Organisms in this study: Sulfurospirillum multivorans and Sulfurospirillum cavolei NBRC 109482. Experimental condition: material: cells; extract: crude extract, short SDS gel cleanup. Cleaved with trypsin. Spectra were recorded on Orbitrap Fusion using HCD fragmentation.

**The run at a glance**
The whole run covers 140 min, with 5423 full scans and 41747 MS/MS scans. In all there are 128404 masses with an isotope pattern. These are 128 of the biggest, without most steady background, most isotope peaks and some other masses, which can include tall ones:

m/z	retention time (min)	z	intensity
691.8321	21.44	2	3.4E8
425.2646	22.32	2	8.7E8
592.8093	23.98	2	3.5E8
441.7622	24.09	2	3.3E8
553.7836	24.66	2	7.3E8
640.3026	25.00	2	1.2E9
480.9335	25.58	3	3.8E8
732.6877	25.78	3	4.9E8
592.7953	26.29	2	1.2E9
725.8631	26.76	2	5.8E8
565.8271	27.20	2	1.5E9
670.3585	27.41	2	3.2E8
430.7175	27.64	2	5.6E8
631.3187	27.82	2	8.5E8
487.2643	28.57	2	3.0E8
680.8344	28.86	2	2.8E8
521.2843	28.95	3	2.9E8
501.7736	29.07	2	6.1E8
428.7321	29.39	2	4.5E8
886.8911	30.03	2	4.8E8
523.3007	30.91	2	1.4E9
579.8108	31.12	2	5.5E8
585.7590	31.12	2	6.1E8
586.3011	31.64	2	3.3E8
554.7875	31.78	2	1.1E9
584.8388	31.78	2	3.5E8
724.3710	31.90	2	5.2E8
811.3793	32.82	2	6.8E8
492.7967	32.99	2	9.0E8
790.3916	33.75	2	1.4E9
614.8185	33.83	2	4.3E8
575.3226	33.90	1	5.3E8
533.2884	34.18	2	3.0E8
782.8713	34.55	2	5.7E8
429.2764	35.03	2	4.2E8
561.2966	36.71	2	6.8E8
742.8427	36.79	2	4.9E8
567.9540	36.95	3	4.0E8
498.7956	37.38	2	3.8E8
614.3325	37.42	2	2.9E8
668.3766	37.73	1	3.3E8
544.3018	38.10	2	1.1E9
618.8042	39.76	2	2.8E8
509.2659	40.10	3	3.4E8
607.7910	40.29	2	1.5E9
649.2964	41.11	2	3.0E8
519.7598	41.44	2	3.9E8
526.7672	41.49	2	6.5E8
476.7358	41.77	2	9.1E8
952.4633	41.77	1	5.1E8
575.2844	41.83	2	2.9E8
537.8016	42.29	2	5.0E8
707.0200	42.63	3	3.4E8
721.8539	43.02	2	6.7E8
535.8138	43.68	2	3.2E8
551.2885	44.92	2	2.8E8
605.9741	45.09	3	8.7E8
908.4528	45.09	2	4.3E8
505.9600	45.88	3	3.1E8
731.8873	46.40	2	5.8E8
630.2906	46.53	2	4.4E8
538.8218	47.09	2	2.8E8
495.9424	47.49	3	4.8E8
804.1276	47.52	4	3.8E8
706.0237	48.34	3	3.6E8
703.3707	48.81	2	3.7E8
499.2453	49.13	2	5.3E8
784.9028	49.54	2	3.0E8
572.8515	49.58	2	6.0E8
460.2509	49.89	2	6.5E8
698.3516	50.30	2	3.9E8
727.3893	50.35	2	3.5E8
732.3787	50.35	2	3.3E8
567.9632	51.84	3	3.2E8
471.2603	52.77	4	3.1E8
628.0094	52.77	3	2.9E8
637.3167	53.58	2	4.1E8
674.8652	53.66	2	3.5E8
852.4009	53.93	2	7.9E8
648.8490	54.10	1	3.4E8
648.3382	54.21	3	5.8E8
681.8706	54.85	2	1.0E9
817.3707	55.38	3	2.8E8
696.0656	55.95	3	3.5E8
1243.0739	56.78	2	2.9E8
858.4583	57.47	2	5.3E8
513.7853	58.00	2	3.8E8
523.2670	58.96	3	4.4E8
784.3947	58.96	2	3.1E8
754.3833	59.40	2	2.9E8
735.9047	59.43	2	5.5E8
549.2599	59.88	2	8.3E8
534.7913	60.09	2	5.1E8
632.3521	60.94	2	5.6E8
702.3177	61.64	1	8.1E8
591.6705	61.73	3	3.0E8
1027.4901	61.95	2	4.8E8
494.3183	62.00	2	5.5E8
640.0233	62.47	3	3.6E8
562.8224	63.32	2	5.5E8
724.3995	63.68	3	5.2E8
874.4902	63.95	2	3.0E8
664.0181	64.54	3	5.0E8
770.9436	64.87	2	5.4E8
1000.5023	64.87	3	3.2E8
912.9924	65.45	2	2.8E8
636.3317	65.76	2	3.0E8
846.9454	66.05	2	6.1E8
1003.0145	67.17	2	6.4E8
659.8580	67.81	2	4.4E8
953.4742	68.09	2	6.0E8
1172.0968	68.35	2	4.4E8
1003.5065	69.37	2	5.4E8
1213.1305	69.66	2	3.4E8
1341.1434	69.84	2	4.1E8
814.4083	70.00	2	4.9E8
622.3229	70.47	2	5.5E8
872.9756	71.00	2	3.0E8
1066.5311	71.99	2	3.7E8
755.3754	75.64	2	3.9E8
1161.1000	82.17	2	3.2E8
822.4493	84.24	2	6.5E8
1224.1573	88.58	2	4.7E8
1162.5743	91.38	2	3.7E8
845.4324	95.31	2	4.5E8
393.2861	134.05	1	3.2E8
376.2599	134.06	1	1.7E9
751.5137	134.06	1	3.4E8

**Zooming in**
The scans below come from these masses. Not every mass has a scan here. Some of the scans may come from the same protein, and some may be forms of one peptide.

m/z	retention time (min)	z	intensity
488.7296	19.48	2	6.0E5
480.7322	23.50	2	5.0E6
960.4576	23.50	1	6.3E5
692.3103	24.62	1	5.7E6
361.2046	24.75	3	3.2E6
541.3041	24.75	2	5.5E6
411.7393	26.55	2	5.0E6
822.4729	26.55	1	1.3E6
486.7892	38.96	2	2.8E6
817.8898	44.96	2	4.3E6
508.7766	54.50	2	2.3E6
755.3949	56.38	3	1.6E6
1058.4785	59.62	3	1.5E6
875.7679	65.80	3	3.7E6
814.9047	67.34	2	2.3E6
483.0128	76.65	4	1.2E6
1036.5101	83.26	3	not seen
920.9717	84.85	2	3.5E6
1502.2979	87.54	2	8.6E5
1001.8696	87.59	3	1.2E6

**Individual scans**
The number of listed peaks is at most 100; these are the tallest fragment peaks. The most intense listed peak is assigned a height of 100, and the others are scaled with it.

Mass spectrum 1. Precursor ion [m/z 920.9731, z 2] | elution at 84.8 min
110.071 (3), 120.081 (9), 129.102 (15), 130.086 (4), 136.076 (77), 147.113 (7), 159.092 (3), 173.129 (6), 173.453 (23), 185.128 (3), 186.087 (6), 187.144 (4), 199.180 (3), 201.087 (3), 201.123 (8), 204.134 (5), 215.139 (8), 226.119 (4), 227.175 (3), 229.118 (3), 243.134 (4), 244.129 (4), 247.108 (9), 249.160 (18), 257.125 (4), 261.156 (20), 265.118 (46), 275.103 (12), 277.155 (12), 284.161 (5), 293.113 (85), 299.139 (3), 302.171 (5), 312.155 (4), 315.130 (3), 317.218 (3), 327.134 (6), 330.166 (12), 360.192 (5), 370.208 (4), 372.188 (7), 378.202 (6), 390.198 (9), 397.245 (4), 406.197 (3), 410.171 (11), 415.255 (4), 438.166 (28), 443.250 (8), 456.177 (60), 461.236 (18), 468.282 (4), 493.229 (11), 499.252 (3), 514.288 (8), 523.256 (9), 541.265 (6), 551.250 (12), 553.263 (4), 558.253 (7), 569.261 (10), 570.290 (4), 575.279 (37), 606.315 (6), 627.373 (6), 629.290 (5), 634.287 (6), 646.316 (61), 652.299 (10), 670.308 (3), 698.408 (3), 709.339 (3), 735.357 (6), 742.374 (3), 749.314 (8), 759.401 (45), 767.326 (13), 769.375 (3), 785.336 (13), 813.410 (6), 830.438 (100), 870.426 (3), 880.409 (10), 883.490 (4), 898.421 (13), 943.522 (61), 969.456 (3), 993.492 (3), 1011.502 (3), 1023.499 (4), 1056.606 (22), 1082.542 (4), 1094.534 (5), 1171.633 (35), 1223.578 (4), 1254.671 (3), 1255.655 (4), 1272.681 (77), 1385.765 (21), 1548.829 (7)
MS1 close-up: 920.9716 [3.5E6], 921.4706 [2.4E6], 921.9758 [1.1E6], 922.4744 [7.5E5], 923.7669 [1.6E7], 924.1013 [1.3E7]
Best candidate: EYYITDLIALANAENK [high, 99%]
From: Bifunctional protein GlmU (glmU, A0AA86DXZ7)
Annotated peaks:
- y8, 830.438
- b2, 293.113
- immonium Y, 136.076
- y12, 1272.681
- y6, 646.316
- y9, 943.522
- b3, 456.177
- a2, 265.118
- y7, 759.401
- y5, 575.279
- y11, 1171.633
- b3-H2O, 438.166
- y10, 1056.606
- y13, 1385.765
- y2, 261.156
- y4, 461.236
- internal YI-CO, 249.160
- y1-H2O, 129.102
- b6-H2O, 767.326
- b6, 785.336
- b7, 898.421
- internal ITD, 330.166
- b4-H2O, 551.250
- internal YI, 277.155
- b2-H2O, 275.103
- internal YITD, 493.229
- b5-H2O, 652.299
- b4, 569.261
- b7-H2O, 880.409
- y3, 390.198
- internal DL-CO, 201.123
- internal IT, 215.139
- internal ITDL, 443.250
- y1, 147.113
- y14, 1548.829
- y3-H2O, 372.188
- y5-NH3, 558.253
- y8-NH3, 813.410
- internal YY, 327.134
- internal YIT, 378.202
- a4, 541.265
- internal AN, 186.087
- internal YIT-H2O, 360.192
- y6-NH3, 629.290
- y2-NH3, 244.129
- b9, 1082.542
- internal ANA, 257.125
- y1-NH3, 130.086
- internal ITD-H2O, 312.155
- internal IT-CO, 187.144
- y12-NH3, 1255.655
- internal ALAN, 370.208
- internal LI-CO, 199.180
- internal NAE, 315.130
- internal LI, 227.175
- internal YY-CO, 299.139
- internal DL, 229.118
- b8, 1011.502
- internal IA, 185.128
- a7, 870.426
- y12-H2O, 1254.671
- b8-H2O, 993.492
- b5, 670.308
- internal AE, 201.087
- y7-NH3, 742.374

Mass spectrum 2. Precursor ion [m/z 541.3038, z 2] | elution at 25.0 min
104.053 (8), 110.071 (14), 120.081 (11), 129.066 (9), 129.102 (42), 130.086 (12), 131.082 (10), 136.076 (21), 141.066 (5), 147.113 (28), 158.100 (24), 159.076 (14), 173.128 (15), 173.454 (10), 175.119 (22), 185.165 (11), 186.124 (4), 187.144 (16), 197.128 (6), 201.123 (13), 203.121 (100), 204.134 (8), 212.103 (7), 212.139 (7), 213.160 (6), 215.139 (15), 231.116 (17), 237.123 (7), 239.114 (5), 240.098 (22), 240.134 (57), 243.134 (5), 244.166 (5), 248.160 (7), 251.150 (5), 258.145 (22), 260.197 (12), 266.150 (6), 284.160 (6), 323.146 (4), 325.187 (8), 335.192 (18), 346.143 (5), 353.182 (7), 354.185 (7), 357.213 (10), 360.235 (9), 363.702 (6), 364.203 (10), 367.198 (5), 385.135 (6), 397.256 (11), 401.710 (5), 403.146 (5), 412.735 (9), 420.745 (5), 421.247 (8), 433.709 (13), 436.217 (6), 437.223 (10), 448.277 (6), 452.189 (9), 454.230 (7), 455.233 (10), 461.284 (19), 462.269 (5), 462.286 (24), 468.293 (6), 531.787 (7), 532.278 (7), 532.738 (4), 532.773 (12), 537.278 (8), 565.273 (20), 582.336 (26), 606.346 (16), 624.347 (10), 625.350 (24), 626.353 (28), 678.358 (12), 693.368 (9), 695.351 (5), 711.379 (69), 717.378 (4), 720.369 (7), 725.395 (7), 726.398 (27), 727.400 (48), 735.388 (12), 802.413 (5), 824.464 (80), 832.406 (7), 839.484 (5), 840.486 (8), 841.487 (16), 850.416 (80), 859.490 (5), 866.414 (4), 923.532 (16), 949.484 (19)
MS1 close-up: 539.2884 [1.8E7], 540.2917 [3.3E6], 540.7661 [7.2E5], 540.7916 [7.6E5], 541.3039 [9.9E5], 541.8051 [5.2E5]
Best candidate: GTVLENAHIK [high, 99%]
From: Bifunctional protein GlmU (glmU, A0AA86DXZ7)
Annotated peaks:
- y7, 824.464
- y6, 711.379
- b3-H2O, 240.134
- y1-H2O, 129.102
- y1, 147.113
- y5, 582.336
- b3, 258.145
- y8, 923.532
- b2, 159.076
- immonium H, 110.071
- y1-NH3, 130.086
- y2, 260.197
- y3, 397.256
- a2, 131.082
- y6-H2O, 693.368
- internal ENAH, 452.189
- y7(2+), 412.735
- y4, 468.293
- y8(2+), 462.269
- b2-H2O, 141.066
- internal NAH, 323.146
Further peaks fit a co-eluting peptide: MVDEGTISTK [z=2] - b2 231.116, y2 248.160, y3 335.192, b3 346.143, y4 448.277, y6 606.346, y7 735.388, y8 850.416, y9 949.484

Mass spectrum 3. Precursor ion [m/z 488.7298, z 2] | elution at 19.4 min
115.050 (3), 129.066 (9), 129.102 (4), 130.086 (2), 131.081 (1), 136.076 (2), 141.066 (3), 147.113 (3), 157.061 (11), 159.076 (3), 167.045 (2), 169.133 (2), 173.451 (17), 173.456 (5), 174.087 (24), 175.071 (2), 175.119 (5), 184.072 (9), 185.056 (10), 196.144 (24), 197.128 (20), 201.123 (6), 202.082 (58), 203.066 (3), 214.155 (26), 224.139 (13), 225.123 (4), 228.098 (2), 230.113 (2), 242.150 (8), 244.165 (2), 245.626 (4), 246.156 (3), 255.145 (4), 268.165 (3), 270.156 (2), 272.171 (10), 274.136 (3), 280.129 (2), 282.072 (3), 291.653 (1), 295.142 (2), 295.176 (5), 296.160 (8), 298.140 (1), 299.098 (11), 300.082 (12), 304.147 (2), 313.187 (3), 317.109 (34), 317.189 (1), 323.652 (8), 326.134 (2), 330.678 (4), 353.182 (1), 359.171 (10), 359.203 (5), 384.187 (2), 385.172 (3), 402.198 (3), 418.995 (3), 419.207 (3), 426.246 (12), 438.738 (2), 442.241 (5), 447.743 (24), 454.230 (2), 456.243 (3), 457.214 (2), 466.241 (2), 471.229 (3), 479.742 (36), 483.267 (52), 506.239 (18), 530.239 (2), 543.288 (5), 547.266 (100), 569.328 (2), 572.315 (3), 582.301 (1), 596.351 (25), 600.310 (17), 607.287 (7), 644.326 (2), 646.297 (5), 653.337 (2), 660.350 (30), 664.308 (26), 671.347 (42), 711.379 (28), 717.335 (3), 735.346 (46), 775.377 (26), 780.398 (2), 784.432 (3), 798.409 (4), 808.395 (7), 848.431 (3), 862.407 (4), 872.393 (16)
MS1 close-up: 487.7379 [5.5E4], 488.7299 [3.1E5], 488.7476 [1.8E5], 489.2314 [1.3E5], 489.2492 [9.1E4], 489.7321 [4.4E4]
Best candidate: NSDIGPM(ox)AR [high, 99%]
From: Bifunctional protein GlmU (glmU, A0AA86DXZ7)
Annotated peaks:
- y5, 547.266
- b2, 202.082
- y5-CH4SO, 483.267
- b3, 317.109
- y6, 660.350
- y7-CH4SO, 711.379
- y7, 775.377
- y6-CH4SO, 596.351
- a2, 174.087
- y4-CH4SO, 426.246
- b3-NH3, 300.082
- b3-H2O, 299.098
- b2-NH3, 185.056
- b2-H2O, 184.072
- y1, 175.119
- y6(2+), 330.678
- y4(2+), 245.626
- y8, 862.407
- y8-CH4SO, 798.409
- y5(2+), 274.136
- y2, 246.156
- internal IGP, 268.165
- y5-NH3, 530.239
Further peaks fit a co-eluting peptide: QLAGTSM(ox)PR [z=2] - b2 242.150, y2 272.171, b3 313.187, y3 419.207, y4 506.239, y5 607.287, y6 664.308, y7 735.346, y8 848.431

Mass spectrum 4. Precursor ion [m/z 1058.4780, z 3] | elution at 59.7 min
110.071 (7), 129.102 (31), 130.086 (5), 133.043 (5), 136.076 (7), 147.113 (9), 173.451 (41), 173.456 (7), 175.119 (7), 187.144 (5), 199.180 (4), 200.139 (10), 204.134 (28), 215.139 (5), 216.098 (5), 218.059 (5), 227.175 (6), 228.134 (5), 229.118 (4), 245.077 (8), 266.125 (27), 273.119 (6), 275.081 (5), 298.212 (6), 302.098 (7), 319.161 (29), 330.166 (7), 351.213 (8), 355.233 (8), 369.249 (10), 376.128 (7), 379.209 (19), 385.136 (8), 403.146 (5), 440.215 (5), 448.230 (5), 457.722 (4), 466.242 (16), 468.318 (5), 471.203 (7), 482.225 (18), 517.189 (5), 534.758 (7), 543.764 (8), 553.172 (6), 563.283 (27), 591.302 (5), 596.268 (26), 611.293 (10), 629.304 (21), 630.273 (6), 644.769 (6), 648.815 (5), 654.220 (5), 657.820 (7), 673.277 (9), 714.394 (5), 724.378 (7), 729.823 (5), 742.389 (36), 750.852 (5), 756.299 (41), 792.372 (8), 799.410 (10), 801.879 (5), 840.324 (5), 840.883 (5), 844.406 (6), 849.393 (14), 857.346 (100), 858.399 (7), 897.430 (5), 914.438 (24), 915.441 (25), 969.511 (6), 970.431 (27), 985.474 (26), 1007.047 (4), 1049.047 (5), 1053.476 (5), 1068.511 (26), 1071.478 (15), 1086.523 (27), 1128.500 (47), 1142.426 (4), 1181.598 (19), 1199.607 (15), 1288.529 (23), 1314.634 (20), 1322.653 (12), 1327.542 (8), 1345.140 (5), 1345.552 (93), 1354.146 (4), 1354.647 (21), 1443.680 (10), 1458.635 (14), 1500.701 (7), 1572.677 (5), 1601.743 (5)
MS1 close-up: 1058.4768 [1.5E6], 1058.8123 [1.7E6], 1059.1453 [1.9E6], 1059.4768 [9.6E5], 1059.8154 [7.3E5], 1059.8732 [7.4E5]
Best candidate: AGHLSYLGDATIDEGTNIGC(cam)GTITC(cam)NYDGK [high, 99%]
From: Bifunctional protein GlmU (glmU, A0AA86DXZ7)
Annotated peaks:
- y7, 857.346
- y12, 1345.552
- y10, 1128.500
- y6, 756.299
- b7, 742.389
- y1-H2O, 129.102
- y3, 319.161
- y2, 204.134
- b3, 266.125
- y8, 970.431
- b11, 1086.523
- b11-H2O, 1068.511
- y5, 596.268
- b10, 985.474
- b9+i, 915.441
- b9, 914.438
- y11, 1288.529
- b6, 629.304
- b13, 1314.634
- b4, 379.209
- b12-H2O, 1181.598
- y4, 482.225
- b5, 466.242
- b12, 1199.607
- y9, 1071.478
- y13, 1458.635
- b17-H2O(2+), 849.393
- internal NI-CO, 200.139
- b8, 799.410
- b6-H2O, 611.293
- b14, 1443.680
- y12(2+), 673.277
- y1, 147.113
- b16-H2O(2+), 792.372
- y12-H2O, 1327.542
- a4, 351.213
- internal DE, 245.077
- b11(2+), 543.764
- internal DEG, 302.098
- internal TC(cam)N, 376.128
- b13(2+), 657.820
- immonium Y, 136.076
- b17(2+), 858.399
- b11-H2O(2+), 534.758
- b15, 1500.701
- internal TID, 330.166
- immonium H, 110.071
- b7-H2O, 724.378
- internal C(cam)NYD, 553.172
- y11(2+), 644.769
- internal GTN, 273.119
- internal GC(cam), 218.059
- y1-NH3, 130.086
- internal NI, 228.134
- y13(2+), 729.823
- internal TI-CO, 187.144
- b15(2+), 750.852
- y14, 1572.677
- y9-H2O, 1053.476
- internal TN, 216.098
- b5-H2O, 448.230
- b13-H2O(2+), 648.815
- internal DEGT, 403.146
- y7-NH3, 840.324
- internal C(cam)N, 275.081
- b16, 1601.743
- b12-H2O(2+), 591.302
- immonium C(cam), 133.043
- internal TI, 215.139
- a7, 714.394
- internal ID, 229.118
- b9(2+), 457.722

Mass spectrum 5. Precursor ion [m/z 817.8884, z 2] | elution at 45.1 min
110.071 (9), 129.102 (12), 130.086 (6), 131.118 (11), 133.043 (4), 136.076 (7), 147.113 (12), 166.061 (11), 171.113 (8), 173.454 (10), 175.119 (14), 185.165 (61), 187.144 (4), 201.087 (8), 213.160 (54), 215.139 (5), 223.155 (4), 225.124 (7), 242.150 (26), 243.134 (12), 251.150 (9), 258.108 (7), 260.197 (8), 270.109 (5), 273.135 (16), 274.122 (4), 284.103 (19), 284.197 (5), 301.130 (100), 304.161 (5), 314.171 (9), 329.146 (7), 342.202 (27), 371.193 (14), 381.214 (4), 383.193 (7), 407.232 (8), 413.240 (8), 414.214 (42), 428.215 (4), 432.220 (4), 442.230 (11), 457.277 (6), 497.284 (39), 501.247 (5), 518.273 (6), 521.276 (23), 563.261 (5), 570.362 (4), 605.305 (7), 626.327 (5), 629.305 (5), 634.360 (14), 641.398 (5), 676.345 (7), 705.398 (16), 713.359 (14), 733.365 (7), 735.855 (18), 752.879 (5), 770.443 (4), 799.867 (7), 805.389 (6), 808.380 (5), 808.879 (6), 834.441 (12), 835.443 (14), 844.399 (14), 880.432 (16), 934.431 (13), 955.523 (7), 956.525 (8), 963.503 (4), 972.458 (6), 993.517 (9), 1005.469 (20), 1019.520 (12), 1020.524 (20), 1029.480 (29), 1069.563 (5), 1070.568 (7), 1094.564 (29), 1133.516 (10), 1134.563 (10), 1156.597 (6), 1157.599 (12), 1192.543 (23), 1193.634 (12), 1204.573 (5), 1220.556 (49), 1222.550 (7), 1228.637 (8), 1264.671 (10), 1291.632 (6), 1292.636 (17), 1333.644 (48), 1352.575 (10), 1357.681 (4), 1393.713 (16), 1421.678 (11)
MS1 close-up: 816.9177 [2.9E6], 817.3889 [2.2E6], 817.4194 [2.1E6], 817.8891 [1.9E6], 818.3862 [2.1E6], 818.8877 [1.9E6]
Best candidate: YHLSQAEELMQER as its M+1 isotope [high, 99%]
From: Bifunctional protein GlmU (glmU, A0AA86DXZ7)
Annotated peaks:
- b2, 301.130
- y10, 1220.556
- y11, 1333.644
- b3, 414.214
- y8, 1005.469
- y12(2+), 735.855
- a2, 273.135
- y1, 175.119
- y7, 934.431
- immonium H, 110.071
- immonium Y, 136.076
- y5, 676.345
- internal QAE, 329.146
- y6, 805.389
- precursor-NH3(2+), 808.879
- y4, 563.261
- b4, 501.247
- precursor-H2O(2+), 808.380
- y2, 304.161
- b5, 629.305
- y3, 432.220

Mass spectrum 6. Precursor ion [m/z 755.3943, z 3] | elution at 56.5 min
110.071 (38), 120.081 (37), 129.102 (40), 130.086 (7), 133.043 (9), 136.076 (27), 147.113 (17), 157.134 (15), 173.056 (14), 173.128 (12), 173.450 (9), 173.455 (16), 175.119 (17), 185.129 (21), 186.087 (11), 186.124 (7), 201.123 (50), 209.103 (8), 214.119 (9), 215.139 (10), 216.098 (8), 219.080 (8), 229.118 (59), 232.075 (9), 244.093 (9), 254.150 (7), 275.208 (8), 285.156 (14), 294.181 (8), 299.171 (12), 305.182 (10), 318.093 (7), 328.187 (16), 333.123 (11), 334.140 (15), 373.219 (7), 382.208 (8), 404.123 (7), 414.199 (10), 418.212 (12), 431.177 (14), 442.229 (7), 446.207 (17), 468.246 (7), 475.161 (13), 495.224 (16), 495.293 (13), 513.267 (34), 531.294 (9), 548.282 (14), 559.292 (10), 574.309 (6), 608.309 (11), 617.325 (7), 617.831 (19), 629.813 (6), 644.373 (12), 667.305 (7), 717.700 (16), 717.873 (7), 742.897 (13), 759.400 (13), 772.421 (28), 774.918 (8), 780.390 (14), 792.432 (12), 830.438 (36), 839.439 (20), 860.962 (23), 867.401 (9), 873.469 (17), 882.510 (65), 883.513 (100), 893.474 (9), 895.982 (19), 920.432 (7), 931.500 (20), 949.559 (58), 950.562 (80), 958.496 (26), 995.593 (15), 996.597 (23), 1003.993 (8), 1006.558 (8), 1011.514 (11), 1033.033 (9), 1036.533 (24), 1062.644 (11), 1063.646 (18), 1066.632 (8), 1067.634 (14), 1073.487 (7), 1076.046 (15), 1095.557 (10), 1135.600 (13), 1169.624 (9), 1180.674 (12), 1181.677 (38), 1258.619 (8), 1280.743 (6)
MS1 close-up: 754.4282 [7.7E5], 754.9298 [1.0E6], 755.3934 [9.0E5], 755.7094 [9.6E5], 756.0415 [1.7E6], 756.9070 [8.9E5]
Best candidate: ISDDIHVILYHQADLVQER [high, 99%]
From: Bifunctional protein GlmU (glmU, A0AA86DXZ7)
Annotated peaks:
- b2, 201.123
- immonium H, 110.071
- y7, 830.438
- immonium Y, 136.076
- y8, 958.496
- b18-H2O(2+), 1036.533
- y14(2+), 860.962
- y1, 175.119
- y18(3+), 717.700
- y18(2+), 1076.046
- b7, 780.390
- b4, 431.177
- y9(2+), 548.282
- y6, 759.400
- y12(2+), 742.897
- y13(2+), 792.432
- y5, 644.373
- a2, 173.128
- y9, 1095.557
- b8, 893.474
- y4, 531.294
- b10, 1169.624
- y10, 1258.619
- b9, 1006.558
- b12(2+), 717.873
- internal SDD, 318.093
- y10(2+), 629.813
Further peaks fit a co-eluting peptide: DLVNAIPYYAIKK [z=2] - y1 147.113, b2 229.118, y2 275.208, b3 328.187, b4 442.229, b5 513.267, y7 882.510, y8 995.593, y9 1066.632, y10 1180.674

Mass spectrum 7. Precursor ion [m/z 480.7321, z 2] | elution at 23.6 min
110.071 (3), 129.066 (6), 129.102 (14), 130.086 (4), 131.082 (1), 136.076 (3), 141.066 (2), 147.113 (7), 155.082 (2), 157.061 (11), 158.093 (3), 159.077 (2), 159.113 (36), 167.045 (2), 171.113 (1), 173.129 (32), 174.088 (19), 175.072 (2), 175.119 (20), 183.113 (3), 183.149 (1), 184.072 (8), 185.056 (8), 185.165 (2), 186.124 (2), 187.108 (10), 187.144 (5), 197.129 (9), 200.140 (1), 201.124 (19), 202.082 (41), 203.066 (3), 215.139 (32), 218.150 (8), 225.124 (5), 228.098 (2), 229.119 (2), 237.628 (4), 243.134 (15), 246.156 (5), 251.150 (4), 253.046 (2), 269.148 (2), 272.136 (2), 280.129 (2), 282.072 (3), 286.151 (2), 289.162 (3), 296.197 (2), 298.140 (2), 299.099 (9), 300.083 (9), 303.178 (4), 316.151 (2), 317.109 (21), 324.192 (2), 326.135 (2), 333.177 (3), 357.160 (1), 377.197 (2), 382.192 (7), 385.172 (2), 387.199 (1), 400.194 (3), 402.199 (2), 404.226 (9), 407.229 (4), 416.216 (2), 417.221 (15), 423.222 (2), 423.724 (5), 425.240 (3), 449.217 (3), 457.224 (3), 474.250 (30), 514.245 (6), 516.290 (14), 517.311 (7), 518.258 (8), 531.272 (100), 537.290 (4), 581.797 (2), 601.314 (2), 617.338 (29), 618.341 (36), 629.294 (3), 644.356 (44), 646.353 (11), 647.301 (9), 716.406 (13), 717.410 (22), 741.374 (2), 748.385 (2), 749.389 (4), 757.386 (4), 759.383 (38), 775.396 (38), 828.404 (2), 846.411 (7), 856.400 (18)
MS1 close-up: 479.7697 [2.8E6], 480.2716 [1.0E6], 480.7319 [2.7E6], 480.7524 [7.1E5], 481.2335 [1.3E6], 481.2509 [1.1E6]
Relative to scan 3, this peptide measures about 16.00 Da lighter. Shared peaks include scan 3's b2, b3, y1 and y2. Moved by the same mass, divided by the ion's charge: that scan's y4(2+) to 237.628, y5 to 531.272, y6 to 644.356, y7 to 759.383, y8 to 846.411.
Best candidate: NSDIGPMAR [high, 99%]
From: Bifunctional protein GlmU (glmU, A0AA86DXZ7)
Annotated peaks:
- y5, 531.272
- y6, 644.356
- b2, 202.082
- y7, 759.383
- y4, 474.250
- b3, 317.109
- y1, 175.119
- a2, 174.088
- b3-H2O, 299.099
- b3-NH3, 300.083
- b2-NH3, 185.056
- b2-H2O, 184.072
- y8, 846.411
- y5-NH3, 514.245
- y2, 246.156
- y4(2+), 237.628
- internal SD, 203.066
- y4-NH3, 457.224
- y1-NH3, 158.093
- y4-NH3(2+), 229.119
- y3, 377.197
- internal SD-CO, 175.072
- y8-H2O, 828.404
- internal GP, 155.082
- y7-H2O, 741.374
- internal IG, 171.113
- internal GPMA, 357.160
Further peaks fit a co-eluting peptide: SVEELTQR [z=2] - b2 187.108, y2 303.178, b3 316.151, y3 404.226, y4 517.311, y5 646.353, y6 775.396

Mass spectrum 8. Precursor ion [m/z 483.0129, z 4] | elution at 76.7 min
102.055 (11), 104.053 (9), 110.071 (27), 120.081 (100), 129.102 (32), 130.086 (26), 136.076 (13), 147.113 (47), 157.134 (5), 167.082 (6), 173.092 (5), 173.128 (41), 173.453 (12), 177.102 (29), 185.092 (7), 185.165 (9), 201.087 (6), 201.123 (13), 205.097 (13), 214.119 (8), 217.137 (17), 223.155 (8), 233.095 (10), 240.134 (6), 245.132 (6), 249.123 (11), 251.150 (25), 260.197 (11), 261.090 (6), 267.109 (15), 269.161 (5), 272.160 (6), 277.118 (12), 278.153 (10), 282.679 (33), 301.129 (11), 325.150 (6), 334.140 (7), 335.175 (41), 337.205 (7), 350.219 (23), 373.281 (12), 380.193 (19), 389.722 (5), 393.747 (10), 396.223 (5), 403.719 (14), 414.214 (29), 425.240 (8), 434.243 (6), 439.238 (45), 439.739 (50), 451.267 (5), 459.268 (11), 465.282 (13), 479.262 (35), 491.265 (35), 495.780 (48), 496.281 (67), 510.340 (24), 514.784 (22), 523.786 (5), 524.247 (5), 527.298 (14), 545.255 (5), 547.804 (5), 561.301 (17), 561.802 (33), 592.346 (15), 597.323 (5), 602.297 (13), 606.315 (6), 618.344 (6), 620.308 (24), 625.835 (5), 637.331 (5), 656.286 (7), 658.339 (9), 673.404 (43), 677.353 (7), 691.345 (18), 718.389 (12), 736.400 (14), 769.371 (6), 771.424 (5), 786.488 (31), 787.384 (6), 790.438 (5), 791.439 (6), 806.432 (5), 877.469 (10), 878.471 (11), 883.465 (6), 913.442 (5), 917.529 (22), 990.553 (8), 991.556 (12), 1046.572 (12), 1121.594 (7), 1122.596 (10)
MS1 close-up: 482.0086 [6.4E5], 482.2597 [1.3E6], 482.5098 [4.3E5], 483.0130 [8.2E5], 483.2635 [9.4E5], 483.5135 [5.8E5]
Best candidate: VLHEISGFEMLYHIIK [high, 99%]
From: Bifunctional protein GlmU (glmU, A0AA86DXZ7)
Annotated peaks:
- immonium F, 120.081
- y1, 147.113
- y5, 673.404
- b4, 479.262
- y1-H2O, 129.102
- y6, 786.488
- internal LYH, 414.214
- immonium H, 110.071
- y1-NH3, 130.086
- y4, 510.340
- b3, 350.219
- y7, 917.529
- y8-H2O(2+), 514.784
- internal LHE, 380.193
- b5, 592.346
- internal LYHI, 527.298
- b7, 736.400
- immonium Y, 136.076
- b7-H2O, 718.389
- y3, 373.281
- y8, 1046.572
- immonium E, 102.055
- y2, 260.197
- y7(2+), 459.268
- y6(2+), 393.747
- a2, 185.165
- immonium M, 104.053
- internal GFE, 334.140
- y5(2+), 337.205
- b4(2+), 240.134
- b8, 883.465
- internal MLYH, 545.255
- y10(2+), 625.835
- y8(2+), 523.786
- a4, 451.267
- y9(2+), 597.323
Further peaks fit a co-eluting peptide: SIALHFHALMIAEGVGMK [z=4] - b2 201.123, b3 272.160, y2 278.153, y3 335.175, y4 434.243, y5 491.265, y6 620.308, y7 691.345, b7 806.432, b8 877.469, b9 990.553, b10 1121.594

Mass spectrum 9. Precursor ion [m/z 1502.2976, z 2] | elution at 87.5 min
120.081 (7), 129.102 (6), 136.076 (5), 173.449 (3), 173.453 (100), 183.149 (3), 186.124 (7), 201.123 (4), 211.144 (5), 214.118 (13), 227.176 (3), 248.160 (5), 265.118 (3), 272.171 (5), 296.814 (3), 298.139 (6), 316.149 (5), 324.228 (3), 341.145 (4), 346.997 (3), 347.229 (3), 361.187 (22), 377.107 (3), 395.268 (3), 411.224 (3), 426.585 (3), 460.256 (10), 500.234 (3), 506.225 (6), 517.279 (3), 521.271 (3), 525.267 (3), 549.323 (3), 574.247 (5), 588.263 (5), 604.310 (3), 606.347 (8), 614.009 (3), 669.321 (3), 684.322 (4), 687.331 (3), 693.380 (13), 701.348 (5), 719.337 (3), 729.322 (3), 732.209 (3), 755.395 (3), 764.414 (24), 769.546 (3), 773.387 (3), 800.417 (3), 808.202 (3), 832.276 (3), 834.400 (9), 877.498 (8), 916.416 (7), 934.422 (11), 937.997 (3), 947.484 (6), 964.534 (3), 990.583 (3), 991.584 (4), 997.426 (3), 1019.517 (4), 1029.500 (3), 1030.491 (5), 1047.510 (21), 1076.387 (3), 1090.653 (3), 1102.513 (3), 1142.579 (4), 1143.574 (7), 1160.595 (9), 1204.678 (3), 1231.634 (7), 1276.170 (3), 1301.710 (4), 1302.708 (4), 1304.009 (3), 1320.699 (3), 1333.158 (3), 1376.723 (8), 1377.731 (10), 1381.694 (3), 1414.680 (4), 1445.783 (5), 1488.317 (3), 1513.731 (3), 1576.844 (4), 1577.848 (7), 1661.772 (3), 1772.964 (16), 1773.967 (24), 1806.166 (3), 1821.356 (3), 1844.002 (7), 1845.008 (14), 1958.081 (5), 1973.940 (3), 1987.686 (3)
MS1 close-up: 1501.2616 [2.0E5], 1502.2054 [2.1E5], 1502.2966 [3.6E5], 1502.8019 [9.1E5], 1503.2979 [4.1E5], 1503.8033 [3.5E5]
Best candidate: NVFVGSDSQLIAPVSIGDDVLIASGTTVTK [high, 99%]
From: Bifunctional protein GlmU (glmU, A0AA86DXZ7)
Annotated peaks:
- y8, 764.414
- y18+i, 1773.967
- b3, 361.187
- b10, 1047.510
- y18, 1772.964
- y19+i, 1845.008
- y7, 693.380
- b2, 214.118
- b9, 934.422
- b4, 460.256
- y14+i, 1377.731
- b11, 1160.595
- y9, 877.498
- y6, 606.347
- y14, 1376.723
- b9-H2O, 916.416
- b12, 1231.634
- y19, 1844.002
- immonium F, 120.081
- y16+i, 1577.848
- a2, 186.124
- b11-NH3, 1143.574
- y1-H2O, 129.102
- b10-NH3, 1030.491
- y2, 248.160
- y16, 1576.844
- a10, 1019.517
- b11-H2O, 1142.579
- b10-H2O, 1029.500
- b7, 719.337
- b6, 604.310
- y3, 347.229
- y10, 990.583
- y12, 1204.678
- b5, 517.279
- y5, 549.323
- internal LIAP, 395.268

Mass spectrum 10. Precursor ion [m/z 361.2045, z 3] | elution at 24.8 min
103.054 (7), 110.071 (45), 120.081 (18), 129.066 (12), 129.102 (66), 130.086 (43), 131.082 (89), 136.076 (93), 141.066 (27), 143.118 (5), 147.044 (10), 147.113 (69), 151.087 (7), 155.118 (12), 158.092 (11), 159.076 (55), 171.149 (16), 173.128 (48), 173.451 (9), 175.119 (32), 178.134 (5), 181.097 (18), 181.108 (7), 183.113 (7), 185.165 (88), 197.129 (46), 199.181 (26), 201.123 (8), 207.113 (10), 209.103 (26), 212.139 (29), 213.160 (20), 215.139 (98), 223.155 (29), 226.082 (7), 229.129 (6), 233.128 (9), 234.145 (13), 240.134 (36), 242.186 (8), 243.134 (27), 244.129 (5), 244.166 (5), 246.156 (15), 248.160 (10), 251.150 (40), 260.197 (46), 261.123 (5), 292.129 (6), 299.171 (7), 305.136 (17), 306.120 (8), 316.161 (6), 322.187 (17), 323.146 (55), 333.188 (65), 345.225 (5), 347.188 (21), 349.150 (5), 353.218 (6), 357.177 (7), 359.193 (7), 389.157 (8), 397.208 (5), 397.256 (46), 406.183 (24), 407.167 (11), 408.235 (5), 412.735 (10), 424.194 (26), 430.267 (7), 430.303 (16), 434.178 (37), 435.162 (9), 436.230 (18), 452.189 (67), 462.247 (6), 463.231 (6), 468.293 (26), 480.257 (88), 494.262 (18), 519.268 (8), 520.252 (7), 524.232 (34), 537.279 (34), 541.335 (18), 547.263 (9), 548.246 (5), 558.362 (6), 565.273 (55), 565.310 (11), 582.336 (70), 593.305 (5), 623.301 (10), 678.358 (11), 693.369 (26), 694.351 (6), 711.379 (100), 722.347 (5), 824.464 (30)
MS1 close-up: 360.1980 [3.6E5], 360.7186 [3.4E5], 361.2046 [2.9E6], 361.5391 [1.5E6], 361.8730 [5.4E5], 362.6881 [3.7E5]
The same neutral mass as scan 2, at another charge and at about the same time. The peaks in common include that scan's y1, y2, y3, y4, y5, y6, y7 and y7(2+).
Best candidate: GTVLENAHIK [high, 99%]
From: Bifunctional protein GlmU (glmU, A0AA86DXZ7)
Annotated peaks:
- y6, 711.379
- a2, 131.082
- y5, 582.336
- y1, 147.113
- internal ENAH, 452.189
- y1-H2O, 129.102
- internal NAH, 323.146
- b2, 159.076
- y3, 397.256
- y2, 260.197
- immonium H, 110.071
- y1-NH3, 130.086
- b3-H2O, 240.134
- y7, 824.464
- b2-H2O, 141.066
- y6-H2O, 693.369
- y4, 468.293
- y6-H2O(2+), 347.188
- internal NAHI, 436.230
- internal AHI, 322.187
- y5-NH3, 565.310
- y7(2+), 412.735
- y2-H2O, 242.186
- internal LEN, 357.177
- y6-NH3, 694.351
- b4-H2O, 353.218

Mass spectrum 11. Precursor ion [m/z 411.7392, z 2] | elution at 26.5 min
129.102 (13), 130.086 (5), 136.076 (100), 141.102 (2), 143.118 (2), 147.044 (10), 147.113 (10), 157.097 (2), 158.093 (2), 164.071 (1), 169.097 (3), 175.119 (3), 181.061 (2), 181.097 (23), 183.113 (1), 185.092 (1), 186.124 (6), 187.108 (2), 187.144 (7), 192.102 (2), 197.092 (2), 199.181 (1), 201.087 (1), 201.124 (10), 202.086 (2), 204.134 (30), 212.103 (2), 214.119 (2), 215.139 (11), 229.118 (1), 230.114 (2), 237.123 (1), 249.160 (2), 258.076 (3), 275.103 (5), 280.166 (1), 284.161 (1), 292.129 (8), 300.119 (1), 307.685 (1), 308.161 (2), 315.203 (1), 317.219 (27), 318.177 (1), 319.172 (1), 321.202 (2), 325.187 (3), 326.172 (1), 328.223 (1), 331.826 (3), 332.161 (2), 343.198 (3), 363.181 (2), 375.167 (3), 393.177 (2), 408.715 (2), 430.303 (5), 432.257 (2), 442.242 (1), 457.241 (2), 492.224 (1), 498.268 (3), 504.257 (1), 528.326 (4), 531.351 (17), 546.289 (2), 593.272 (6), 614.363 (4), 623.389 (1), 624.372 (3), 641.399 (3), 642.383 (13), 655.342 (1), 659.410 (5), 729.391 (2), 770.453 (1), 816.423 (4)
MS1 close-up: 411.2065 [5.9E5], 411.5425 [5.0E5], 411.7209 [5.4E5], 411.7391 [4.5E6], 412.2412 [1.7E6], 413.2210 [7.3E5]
Best candidate: YQTIIGK [high, 99%]
From: Bifunctional protein GlmU (glmU, A0AA86DXZ7)
Annotated peaks:
- immonium Y, 136.076
- y2, 204.134
- y3, 317.219
- y5, 531.351
- y6-NH3, 642.383
- y1-H2O, 129.102
- internal TI, 215.139
- y1, 147.113
- b2, 292.129
- internal TI-CO, 187.144
- y2-H2O, 186.124
- y1-NH3, 130.086
- y6, 659.410
- b2-NH3, 275.103
- y4, 430.303
- y6-H2O, 641.399
- internal QTI, 343.198
- internal QTI-H2O, 325.187
- b3-H2O, 375.167
- internal QT-H2O, 212.103
- y6-H2O(2+), 321.202
- b3, 393.177
- internal QT, 230.114
- y2-NH3, 187.108
- internal TII, 328.223

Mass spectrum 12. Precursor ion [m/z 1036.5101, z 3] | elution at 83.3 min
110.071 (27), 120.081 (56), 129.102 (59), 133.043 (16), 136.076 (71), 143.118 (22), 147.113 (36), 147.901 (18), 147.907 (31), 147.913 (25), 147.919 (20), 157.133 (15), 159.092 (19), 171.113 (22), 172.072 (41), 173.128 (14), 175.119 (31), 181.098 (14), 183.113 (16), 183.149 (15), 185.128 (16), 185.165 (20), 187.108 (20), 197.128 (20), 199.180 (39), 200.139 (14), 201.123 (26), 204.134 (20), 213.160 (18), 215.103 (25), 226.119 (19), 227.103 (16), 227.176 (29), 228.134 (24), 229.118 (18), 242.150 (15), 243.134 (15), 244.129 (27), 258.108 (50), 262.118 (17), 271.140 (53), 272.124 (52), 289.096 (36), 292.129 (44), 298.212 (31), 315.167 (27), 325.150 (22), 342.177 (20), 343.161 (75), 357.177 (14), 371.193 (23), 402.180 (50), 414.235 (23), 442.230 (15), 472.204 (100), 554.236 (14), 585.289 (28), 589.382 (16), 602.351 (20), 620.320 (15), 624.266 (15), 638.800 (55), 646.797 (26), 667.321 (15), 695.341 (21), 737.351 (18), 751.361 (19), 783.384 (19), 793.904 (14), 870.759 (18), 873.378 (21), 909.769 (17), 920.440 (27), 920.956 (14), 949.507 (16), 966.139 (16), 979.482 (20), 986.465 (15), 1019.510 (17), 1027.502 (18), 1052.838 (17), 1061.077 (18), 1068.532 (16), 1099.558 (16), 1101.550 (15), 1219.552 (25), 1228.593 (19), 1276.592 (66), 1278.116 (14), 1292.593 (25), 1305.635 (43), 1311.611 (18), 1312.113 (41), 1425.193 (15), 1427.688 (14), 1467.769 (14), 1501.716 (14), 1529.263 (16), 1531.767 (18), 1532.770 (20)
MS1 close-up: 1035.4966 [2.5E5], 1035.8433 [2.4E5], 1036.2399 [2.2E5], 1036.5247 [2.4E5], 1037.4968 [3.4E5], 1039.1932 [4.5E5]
Best candidate: IGDYYYTLMVGIC(cam)THLGC(cam)VPKYDAAVK [low, 60%]
From: Ubiquinol-cytochrome c reductase iron-sulfur subunit (SMUL_0612, A0AA86ALM9), if the peptide is right
Annotated peaks:
- immonium Y, 136.076
- b11, 1276.592
- y1-H2O, 129.102
- y1, 147.113
- immonium H, 110.071
- b2, 171.113
- a2, 143.118
- immonium C(cam), 133.043

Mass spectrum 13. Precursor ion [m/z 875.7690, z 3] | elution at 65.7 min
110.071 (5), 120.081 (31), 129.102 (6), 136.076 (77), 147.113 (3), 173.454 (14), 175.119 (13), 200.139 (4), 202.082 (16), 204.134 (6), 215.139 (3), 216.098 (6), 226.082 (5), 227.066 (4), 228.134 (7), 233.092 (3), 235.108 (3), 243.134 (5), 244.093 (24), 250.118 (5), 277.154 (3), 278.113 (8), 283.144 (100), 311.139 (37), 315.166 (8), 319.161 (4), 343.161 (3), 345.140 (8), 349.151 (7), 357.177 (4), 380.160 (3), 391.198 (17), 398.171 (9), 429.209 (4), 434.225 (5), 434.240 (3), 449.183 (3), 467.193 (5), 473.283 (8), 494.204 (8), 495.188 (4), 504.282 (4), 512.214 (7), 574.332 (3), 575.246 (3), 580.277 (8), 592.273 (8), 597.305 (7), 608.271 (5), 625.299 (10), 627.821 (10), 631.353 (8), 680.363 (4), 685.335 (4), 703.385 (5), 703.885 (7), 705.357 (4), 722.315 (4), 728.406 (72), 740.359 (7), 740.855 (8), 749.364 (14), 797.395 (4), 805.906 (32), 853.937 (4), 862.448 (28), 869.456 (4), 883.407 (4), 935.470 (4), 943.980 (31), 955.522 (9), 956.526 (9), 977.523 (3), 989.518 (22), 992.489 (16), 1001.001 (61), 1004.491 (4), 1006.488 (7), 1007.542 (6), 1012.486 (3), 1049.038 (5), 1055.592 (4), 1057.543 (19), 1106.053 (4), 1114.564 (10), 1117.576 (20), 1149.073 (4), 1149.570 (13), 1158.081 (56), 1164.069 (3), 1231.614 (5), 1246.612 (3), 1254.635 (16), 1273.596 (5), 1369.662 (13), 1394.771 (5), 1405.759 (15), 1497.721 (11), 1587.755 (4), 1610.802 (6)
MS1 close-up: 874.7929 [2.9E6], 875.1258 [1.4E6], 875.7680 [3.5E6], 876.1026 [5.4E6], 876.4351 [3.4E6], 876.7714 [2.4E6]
Best candidate: YFSNINYIIQDHQNFPGTGGAIR [high, 99%]
From: Bifunctional protein GlmU (glmU, A0AA86DXZ7)
Annotated peaks:
- a2, 283.144
- immonium Y, 136.076
- y8, 728.406
- y18(2+), 1001.001
- y21(2+), 1158.081
- b2, 311.139
- y15(2+), 805.906
- y17(2+), 943.980
- immonium F, 120.081
- y16(2+), 862.448
- internal QD, 244.093
- y10, 989.518
- y11, 1117.576
- y19(2+), 1057.543
- internal INY, 391.198
- y18-NH3(2+), 992.489
- internal SN, 202.082
- y12, 1254.635
- y14(2+), 749.364
- y1, 175.119
- y21-NH3(2+), 1149.570
- y13, 1369.662
- y14, 1497.721
- y20(2+), 1114.564
- y12(2+), 627.821
- b5, 625.299
- b3, 398.171
- internal SNI, 315.166
- internal NY, 278.113
- y14-NH3(2+), 740.855
- y7, 631.353
- b4-H2O, 494.204
- y5, 473.283
- y14-H2O(2+), 740.359
- a5, 597.305
- b4, 512.214
- internal NI, 228.134
- internal FSN, 349.151
- y15, 1610.802
- internal GTG, 216.098
- y22(2+), 1231.614
- b5-NH3, 608.271
- immonium H, 110.071
- internal NY-CO, 250.118
- y19-NH3(2+), 1049.038
- y17-NH3(2+), 935.470
- y13(2+), 685.335
- b4-NH3, 495.188
- internal IQD, 357.177
- b6-NH3, 722.315
- internal INYI, 504.282
- y16-NH3(2+), 853.937
- y20-NH3(2+), 1106.053
- y15-NH3(2+), 797.395
- internal NI-CO, 200.139
- internal SNIN, 429.209
- y21-H2O(2+), 1149.073
- b3-H2O, 380.160
- internal YI, 277.154
- internal FS, 235.108
- y6, 574.332

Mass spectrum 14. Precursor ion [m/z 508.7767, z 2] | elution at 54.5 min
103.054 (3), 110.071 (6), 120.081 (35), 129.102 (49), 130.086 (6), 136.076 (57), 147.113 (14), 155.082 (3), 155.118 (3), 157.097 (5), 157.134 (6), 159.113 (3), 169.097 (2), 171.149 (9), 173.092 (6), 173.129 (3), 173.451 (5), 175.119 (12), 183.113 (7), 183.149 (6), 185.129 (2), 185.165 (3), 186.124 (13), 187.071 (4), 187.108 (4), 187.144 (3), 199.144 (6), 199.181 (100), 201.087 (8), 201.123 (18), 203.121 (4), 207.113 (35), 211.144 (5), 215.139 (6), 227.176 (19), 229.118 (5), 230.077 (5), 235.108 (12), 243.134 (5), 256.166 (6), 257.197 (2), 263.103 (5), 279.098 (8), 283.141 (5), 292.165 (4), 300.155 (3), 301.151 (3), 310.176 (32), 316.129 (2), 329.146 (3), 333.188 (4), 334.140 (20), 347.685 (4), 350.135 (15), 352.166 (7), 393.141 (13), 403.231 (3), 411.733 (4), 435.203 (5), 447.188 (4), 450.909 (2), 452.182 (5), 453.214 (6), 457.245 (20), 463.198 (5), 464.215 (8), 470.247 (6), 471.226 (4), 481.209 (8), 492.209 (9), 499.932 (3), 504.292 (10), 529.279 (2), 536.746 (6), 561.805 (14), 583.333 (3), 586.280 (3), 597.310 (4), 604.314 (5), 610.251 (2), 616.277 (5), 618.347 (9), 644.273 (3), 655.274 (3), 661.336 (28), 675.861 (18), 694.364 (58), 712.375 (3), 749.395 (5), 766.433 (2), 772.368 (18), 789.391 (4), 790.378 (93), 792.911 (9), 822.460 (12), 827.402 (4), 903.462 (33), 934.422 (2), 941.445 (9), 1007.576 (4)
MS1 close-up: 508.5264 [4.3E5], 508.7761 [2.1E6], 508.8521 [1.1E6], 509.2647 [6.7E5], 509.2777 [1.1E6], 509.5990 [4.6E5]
Best candidate: IIEGFFYK [high, 99%]
From: Bifunctional protein GlmU (glmU, A0AA86DXZ7)
Annotated peaks:
- a2, 199.181
- y6, 790.378
- immonium Y, 136.076
- y1-H2O, 129.102
- immonium F, 120.081
- y7, 903.462
- y2, 310.176
- y5, 661.336
- internal EGF, 334.140
- y3, 457.245
- b2, 227.176
- y6-H2O, 772.368
- y1, 147.113
- internal EGFF, 481.209
- internal GFF, 352.166
- y1-NH3, 130.086
- internal IE-CO, 215.139
- internal IE, 243.134
- y4, 604.314
- internal EG, 187.071
- y2-H2O, 292.165
- internal IEG, 300.155
- internal EGF-H2O, 316.129

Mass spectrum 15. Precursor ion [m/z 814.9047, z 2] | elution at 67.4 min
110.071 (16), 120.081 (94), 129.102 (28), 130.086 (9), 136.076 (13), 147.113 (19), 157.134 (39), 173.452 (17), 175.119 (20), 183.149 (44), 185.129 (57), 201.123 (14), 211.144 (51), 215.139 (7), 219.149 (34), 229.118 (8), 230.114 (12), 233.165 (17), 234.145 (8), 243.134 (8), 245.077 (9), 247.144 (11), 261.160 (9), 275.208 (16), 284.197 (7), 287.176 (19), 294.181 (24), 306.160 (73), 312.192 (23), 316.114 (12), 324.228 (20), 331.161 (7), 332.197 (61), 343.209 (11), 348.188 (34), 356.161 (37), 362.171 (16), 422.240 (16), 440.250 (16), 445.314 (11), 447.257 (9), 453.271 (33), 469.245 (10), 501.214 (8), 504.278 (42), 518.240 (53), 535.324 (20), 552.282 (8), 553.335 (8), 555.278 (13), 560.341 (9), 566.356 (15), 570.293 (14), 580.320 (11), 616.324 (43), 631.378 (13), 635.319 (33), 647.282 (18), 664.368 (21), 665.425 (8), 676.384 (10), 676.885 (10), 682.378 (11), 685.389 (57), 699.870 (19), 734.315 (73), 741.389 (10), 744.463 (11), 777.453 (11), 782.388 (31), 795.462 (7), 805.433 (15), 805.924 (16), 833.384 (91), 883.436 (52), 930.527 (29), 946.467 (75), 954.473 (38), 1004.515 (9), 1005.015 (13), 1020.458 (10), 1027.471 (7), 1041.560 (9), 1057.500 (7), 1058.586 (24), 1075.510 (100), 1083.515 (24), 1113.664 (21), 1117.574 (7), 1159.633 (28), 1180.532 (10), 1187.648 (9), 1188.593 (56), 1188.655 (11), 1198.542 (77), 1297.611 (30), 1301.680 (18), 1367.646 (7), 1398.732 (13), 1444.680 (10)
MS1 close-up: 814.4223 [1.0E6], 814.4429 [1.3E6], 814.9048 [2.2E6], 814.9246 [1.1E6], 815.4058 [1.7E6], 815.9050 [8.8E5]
Best candidate: ALFVDEATFMGVNSK [high, 99%]
From: Bifunctional protein GlmU (glmU, A0AA86DXZ7)
Annotated peaks:
- immonium F, 120.081
- y11, 1198.542
- b3, 332.197
- b2, 185.129
- y8, 883.436
- y5, 504.278
- a2, 157.134
- y9, 954.473
- y3, 348.188
- y6, 635.319
- y7, 782.388
- y12, 1297.611
- y1-H2O, 129.102
- y10, 1083.515
- y1, 147.113
- internal FVD, 362.171
- internal DEA, 316.114
- y11-H2O, 1180.532
- y13, 1444.680
- y1-NH3, 130.086
- y4, 447.257
- y2, 234.145
- y3-NH3, 331.161

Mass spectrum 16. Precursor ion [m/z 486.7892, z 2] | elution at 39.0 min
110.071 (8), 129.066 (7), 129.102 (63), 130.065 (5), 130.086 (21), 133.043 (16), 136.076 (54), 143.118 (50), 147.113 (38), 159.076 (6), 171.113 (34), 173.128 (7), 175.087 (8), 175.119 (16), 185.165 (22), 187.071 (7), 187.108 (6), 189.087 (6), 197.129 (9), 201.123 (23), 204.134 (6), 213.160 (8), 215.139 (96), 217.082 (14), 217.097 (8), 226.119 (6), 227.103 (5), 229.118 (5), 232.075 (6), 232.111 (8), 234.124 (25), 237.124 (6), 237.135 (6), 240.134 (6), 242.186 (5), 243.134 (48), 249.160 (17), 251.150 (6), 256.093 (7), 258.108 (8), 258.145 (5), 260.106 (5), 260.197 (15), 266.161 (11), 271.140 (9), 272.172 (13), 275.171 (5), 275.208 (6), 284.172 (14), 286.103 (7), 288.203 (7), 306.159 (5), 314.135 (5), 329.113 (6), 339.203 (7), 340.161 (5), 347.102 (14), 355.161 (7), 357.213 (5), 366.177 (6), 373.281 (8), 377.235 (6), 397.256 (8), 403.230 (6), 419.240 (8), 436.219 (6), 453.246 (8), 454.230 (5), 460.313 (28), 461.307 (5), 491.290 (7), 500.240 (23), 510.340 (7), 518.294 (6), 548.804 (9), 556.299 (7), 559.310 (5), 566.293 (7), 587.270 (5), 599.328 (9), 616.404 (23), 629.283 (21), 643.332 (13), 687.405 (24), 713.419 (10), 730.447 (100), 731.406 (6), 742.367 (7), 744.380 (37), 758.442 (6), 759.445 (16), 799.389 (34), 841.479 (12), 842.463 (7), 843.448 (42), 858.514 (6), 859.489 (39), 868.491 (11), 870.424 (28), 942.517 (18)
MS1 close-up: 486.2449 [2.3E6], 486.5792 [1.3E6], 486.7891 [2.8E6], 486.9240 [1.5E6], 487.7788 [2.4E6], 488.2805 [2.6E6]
Best candidate: LENGVSLLK [high, 99%]
From: Bifunctional protein GlmU (glmU, A0AA86DXZ7)
Annotated peaks:
- y7, 730.447
- a2, 215.139
- y1-H2O, 129.102
- b2, 243.134
- y8, 859.489
- y1, 147.113
- y4, 460.313
- y6, 616.404
- y1-NH3, 130.086
- y2, 260.197
- y8-H2O, 841.479
- y7-NH3, 713.419
- internal NGV, 271.140
- y3, 373.281
- y8-NH3, 842.463
- y2-H2O, 242.186
- y7-NH3(2+), 357.213
Further peaks fit a co-eluting peptide: VADAC(cam)VVTSHFPR [z=3] - b2 171.113, y1 175.119, y2 272.172, y3 419.240, y4 556.299, y5 643.332, y6 744.380, y7 843.448, y8 942.517

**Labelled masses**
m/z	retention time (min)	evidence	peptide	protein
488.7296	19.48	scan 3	NSDIGPM(ox)AR	glmU
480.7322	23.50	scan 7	NSDIGPMAR	glmU
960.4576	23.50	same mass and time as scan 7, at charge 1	NSDIGPMAR	glmU
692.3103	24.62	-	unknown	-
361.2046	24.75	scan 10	GTVLENAHIK	glmU
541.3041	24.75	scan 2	GTVLENAHIK	glmU
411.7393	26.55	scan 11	YQTIIGK	glmU
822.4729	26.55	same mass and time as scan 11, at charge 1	YQTIIGK	glmU
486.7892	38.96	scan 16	LENGVSLLK	glmU
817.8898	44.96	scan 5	YHLSQAEELMQER as its M+1 isotope	glmU
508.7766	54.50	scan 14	IIEGFFYK	glmU
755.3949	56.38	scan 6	ISDDIHVILYHQADLVQER	glmU
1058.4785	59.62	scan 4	AGHLSYLGDATIDEGTNIGC(cam)GTITC(cam)NYDGK	glmU
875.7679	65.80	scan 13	YFSNINYIIQDHQNFPGTGGAIR	glmU
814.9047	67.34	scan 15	ALFVDEATFMGVNSK	glmU
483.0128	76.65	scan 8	VLHEISGFEMLYHIIK	glmU
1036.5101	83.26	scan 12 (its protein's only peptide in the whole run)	IGDYYYTLMVGIC(cam)THLGC(cam)VPKYDAAVK (uncertain)	Ubiquinol-cytochrome c reductase iron-sulfur subunit (A0AA86ALM9), if the peptide is right (rests on one peptide)
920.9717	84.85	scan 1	EYYITDLIALANAENK	glmU
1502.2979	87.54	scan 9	NVFVGSDSQLIAPVSIGDDVLIASGTTVTK	glmU
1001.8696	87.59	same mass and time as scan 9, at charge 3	NVFVGSDSQLIAPVSIGDDVLIASGTTVTK	glmU

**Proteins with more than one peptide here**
- Scans 1, 2, 3, 4, 5, 6, 7, 8, 9, 10, 11, 13, 14, 15 and 16: 13 peptides of Bifunctional protein GlmU (glmU, A0AA86DXZ7). These scans cover residues 23-38, 43-61, 65-87, 191-206, 210-237, 269-287, 299-307, 335-364, 367-403 and 419-426 of its 434 residues.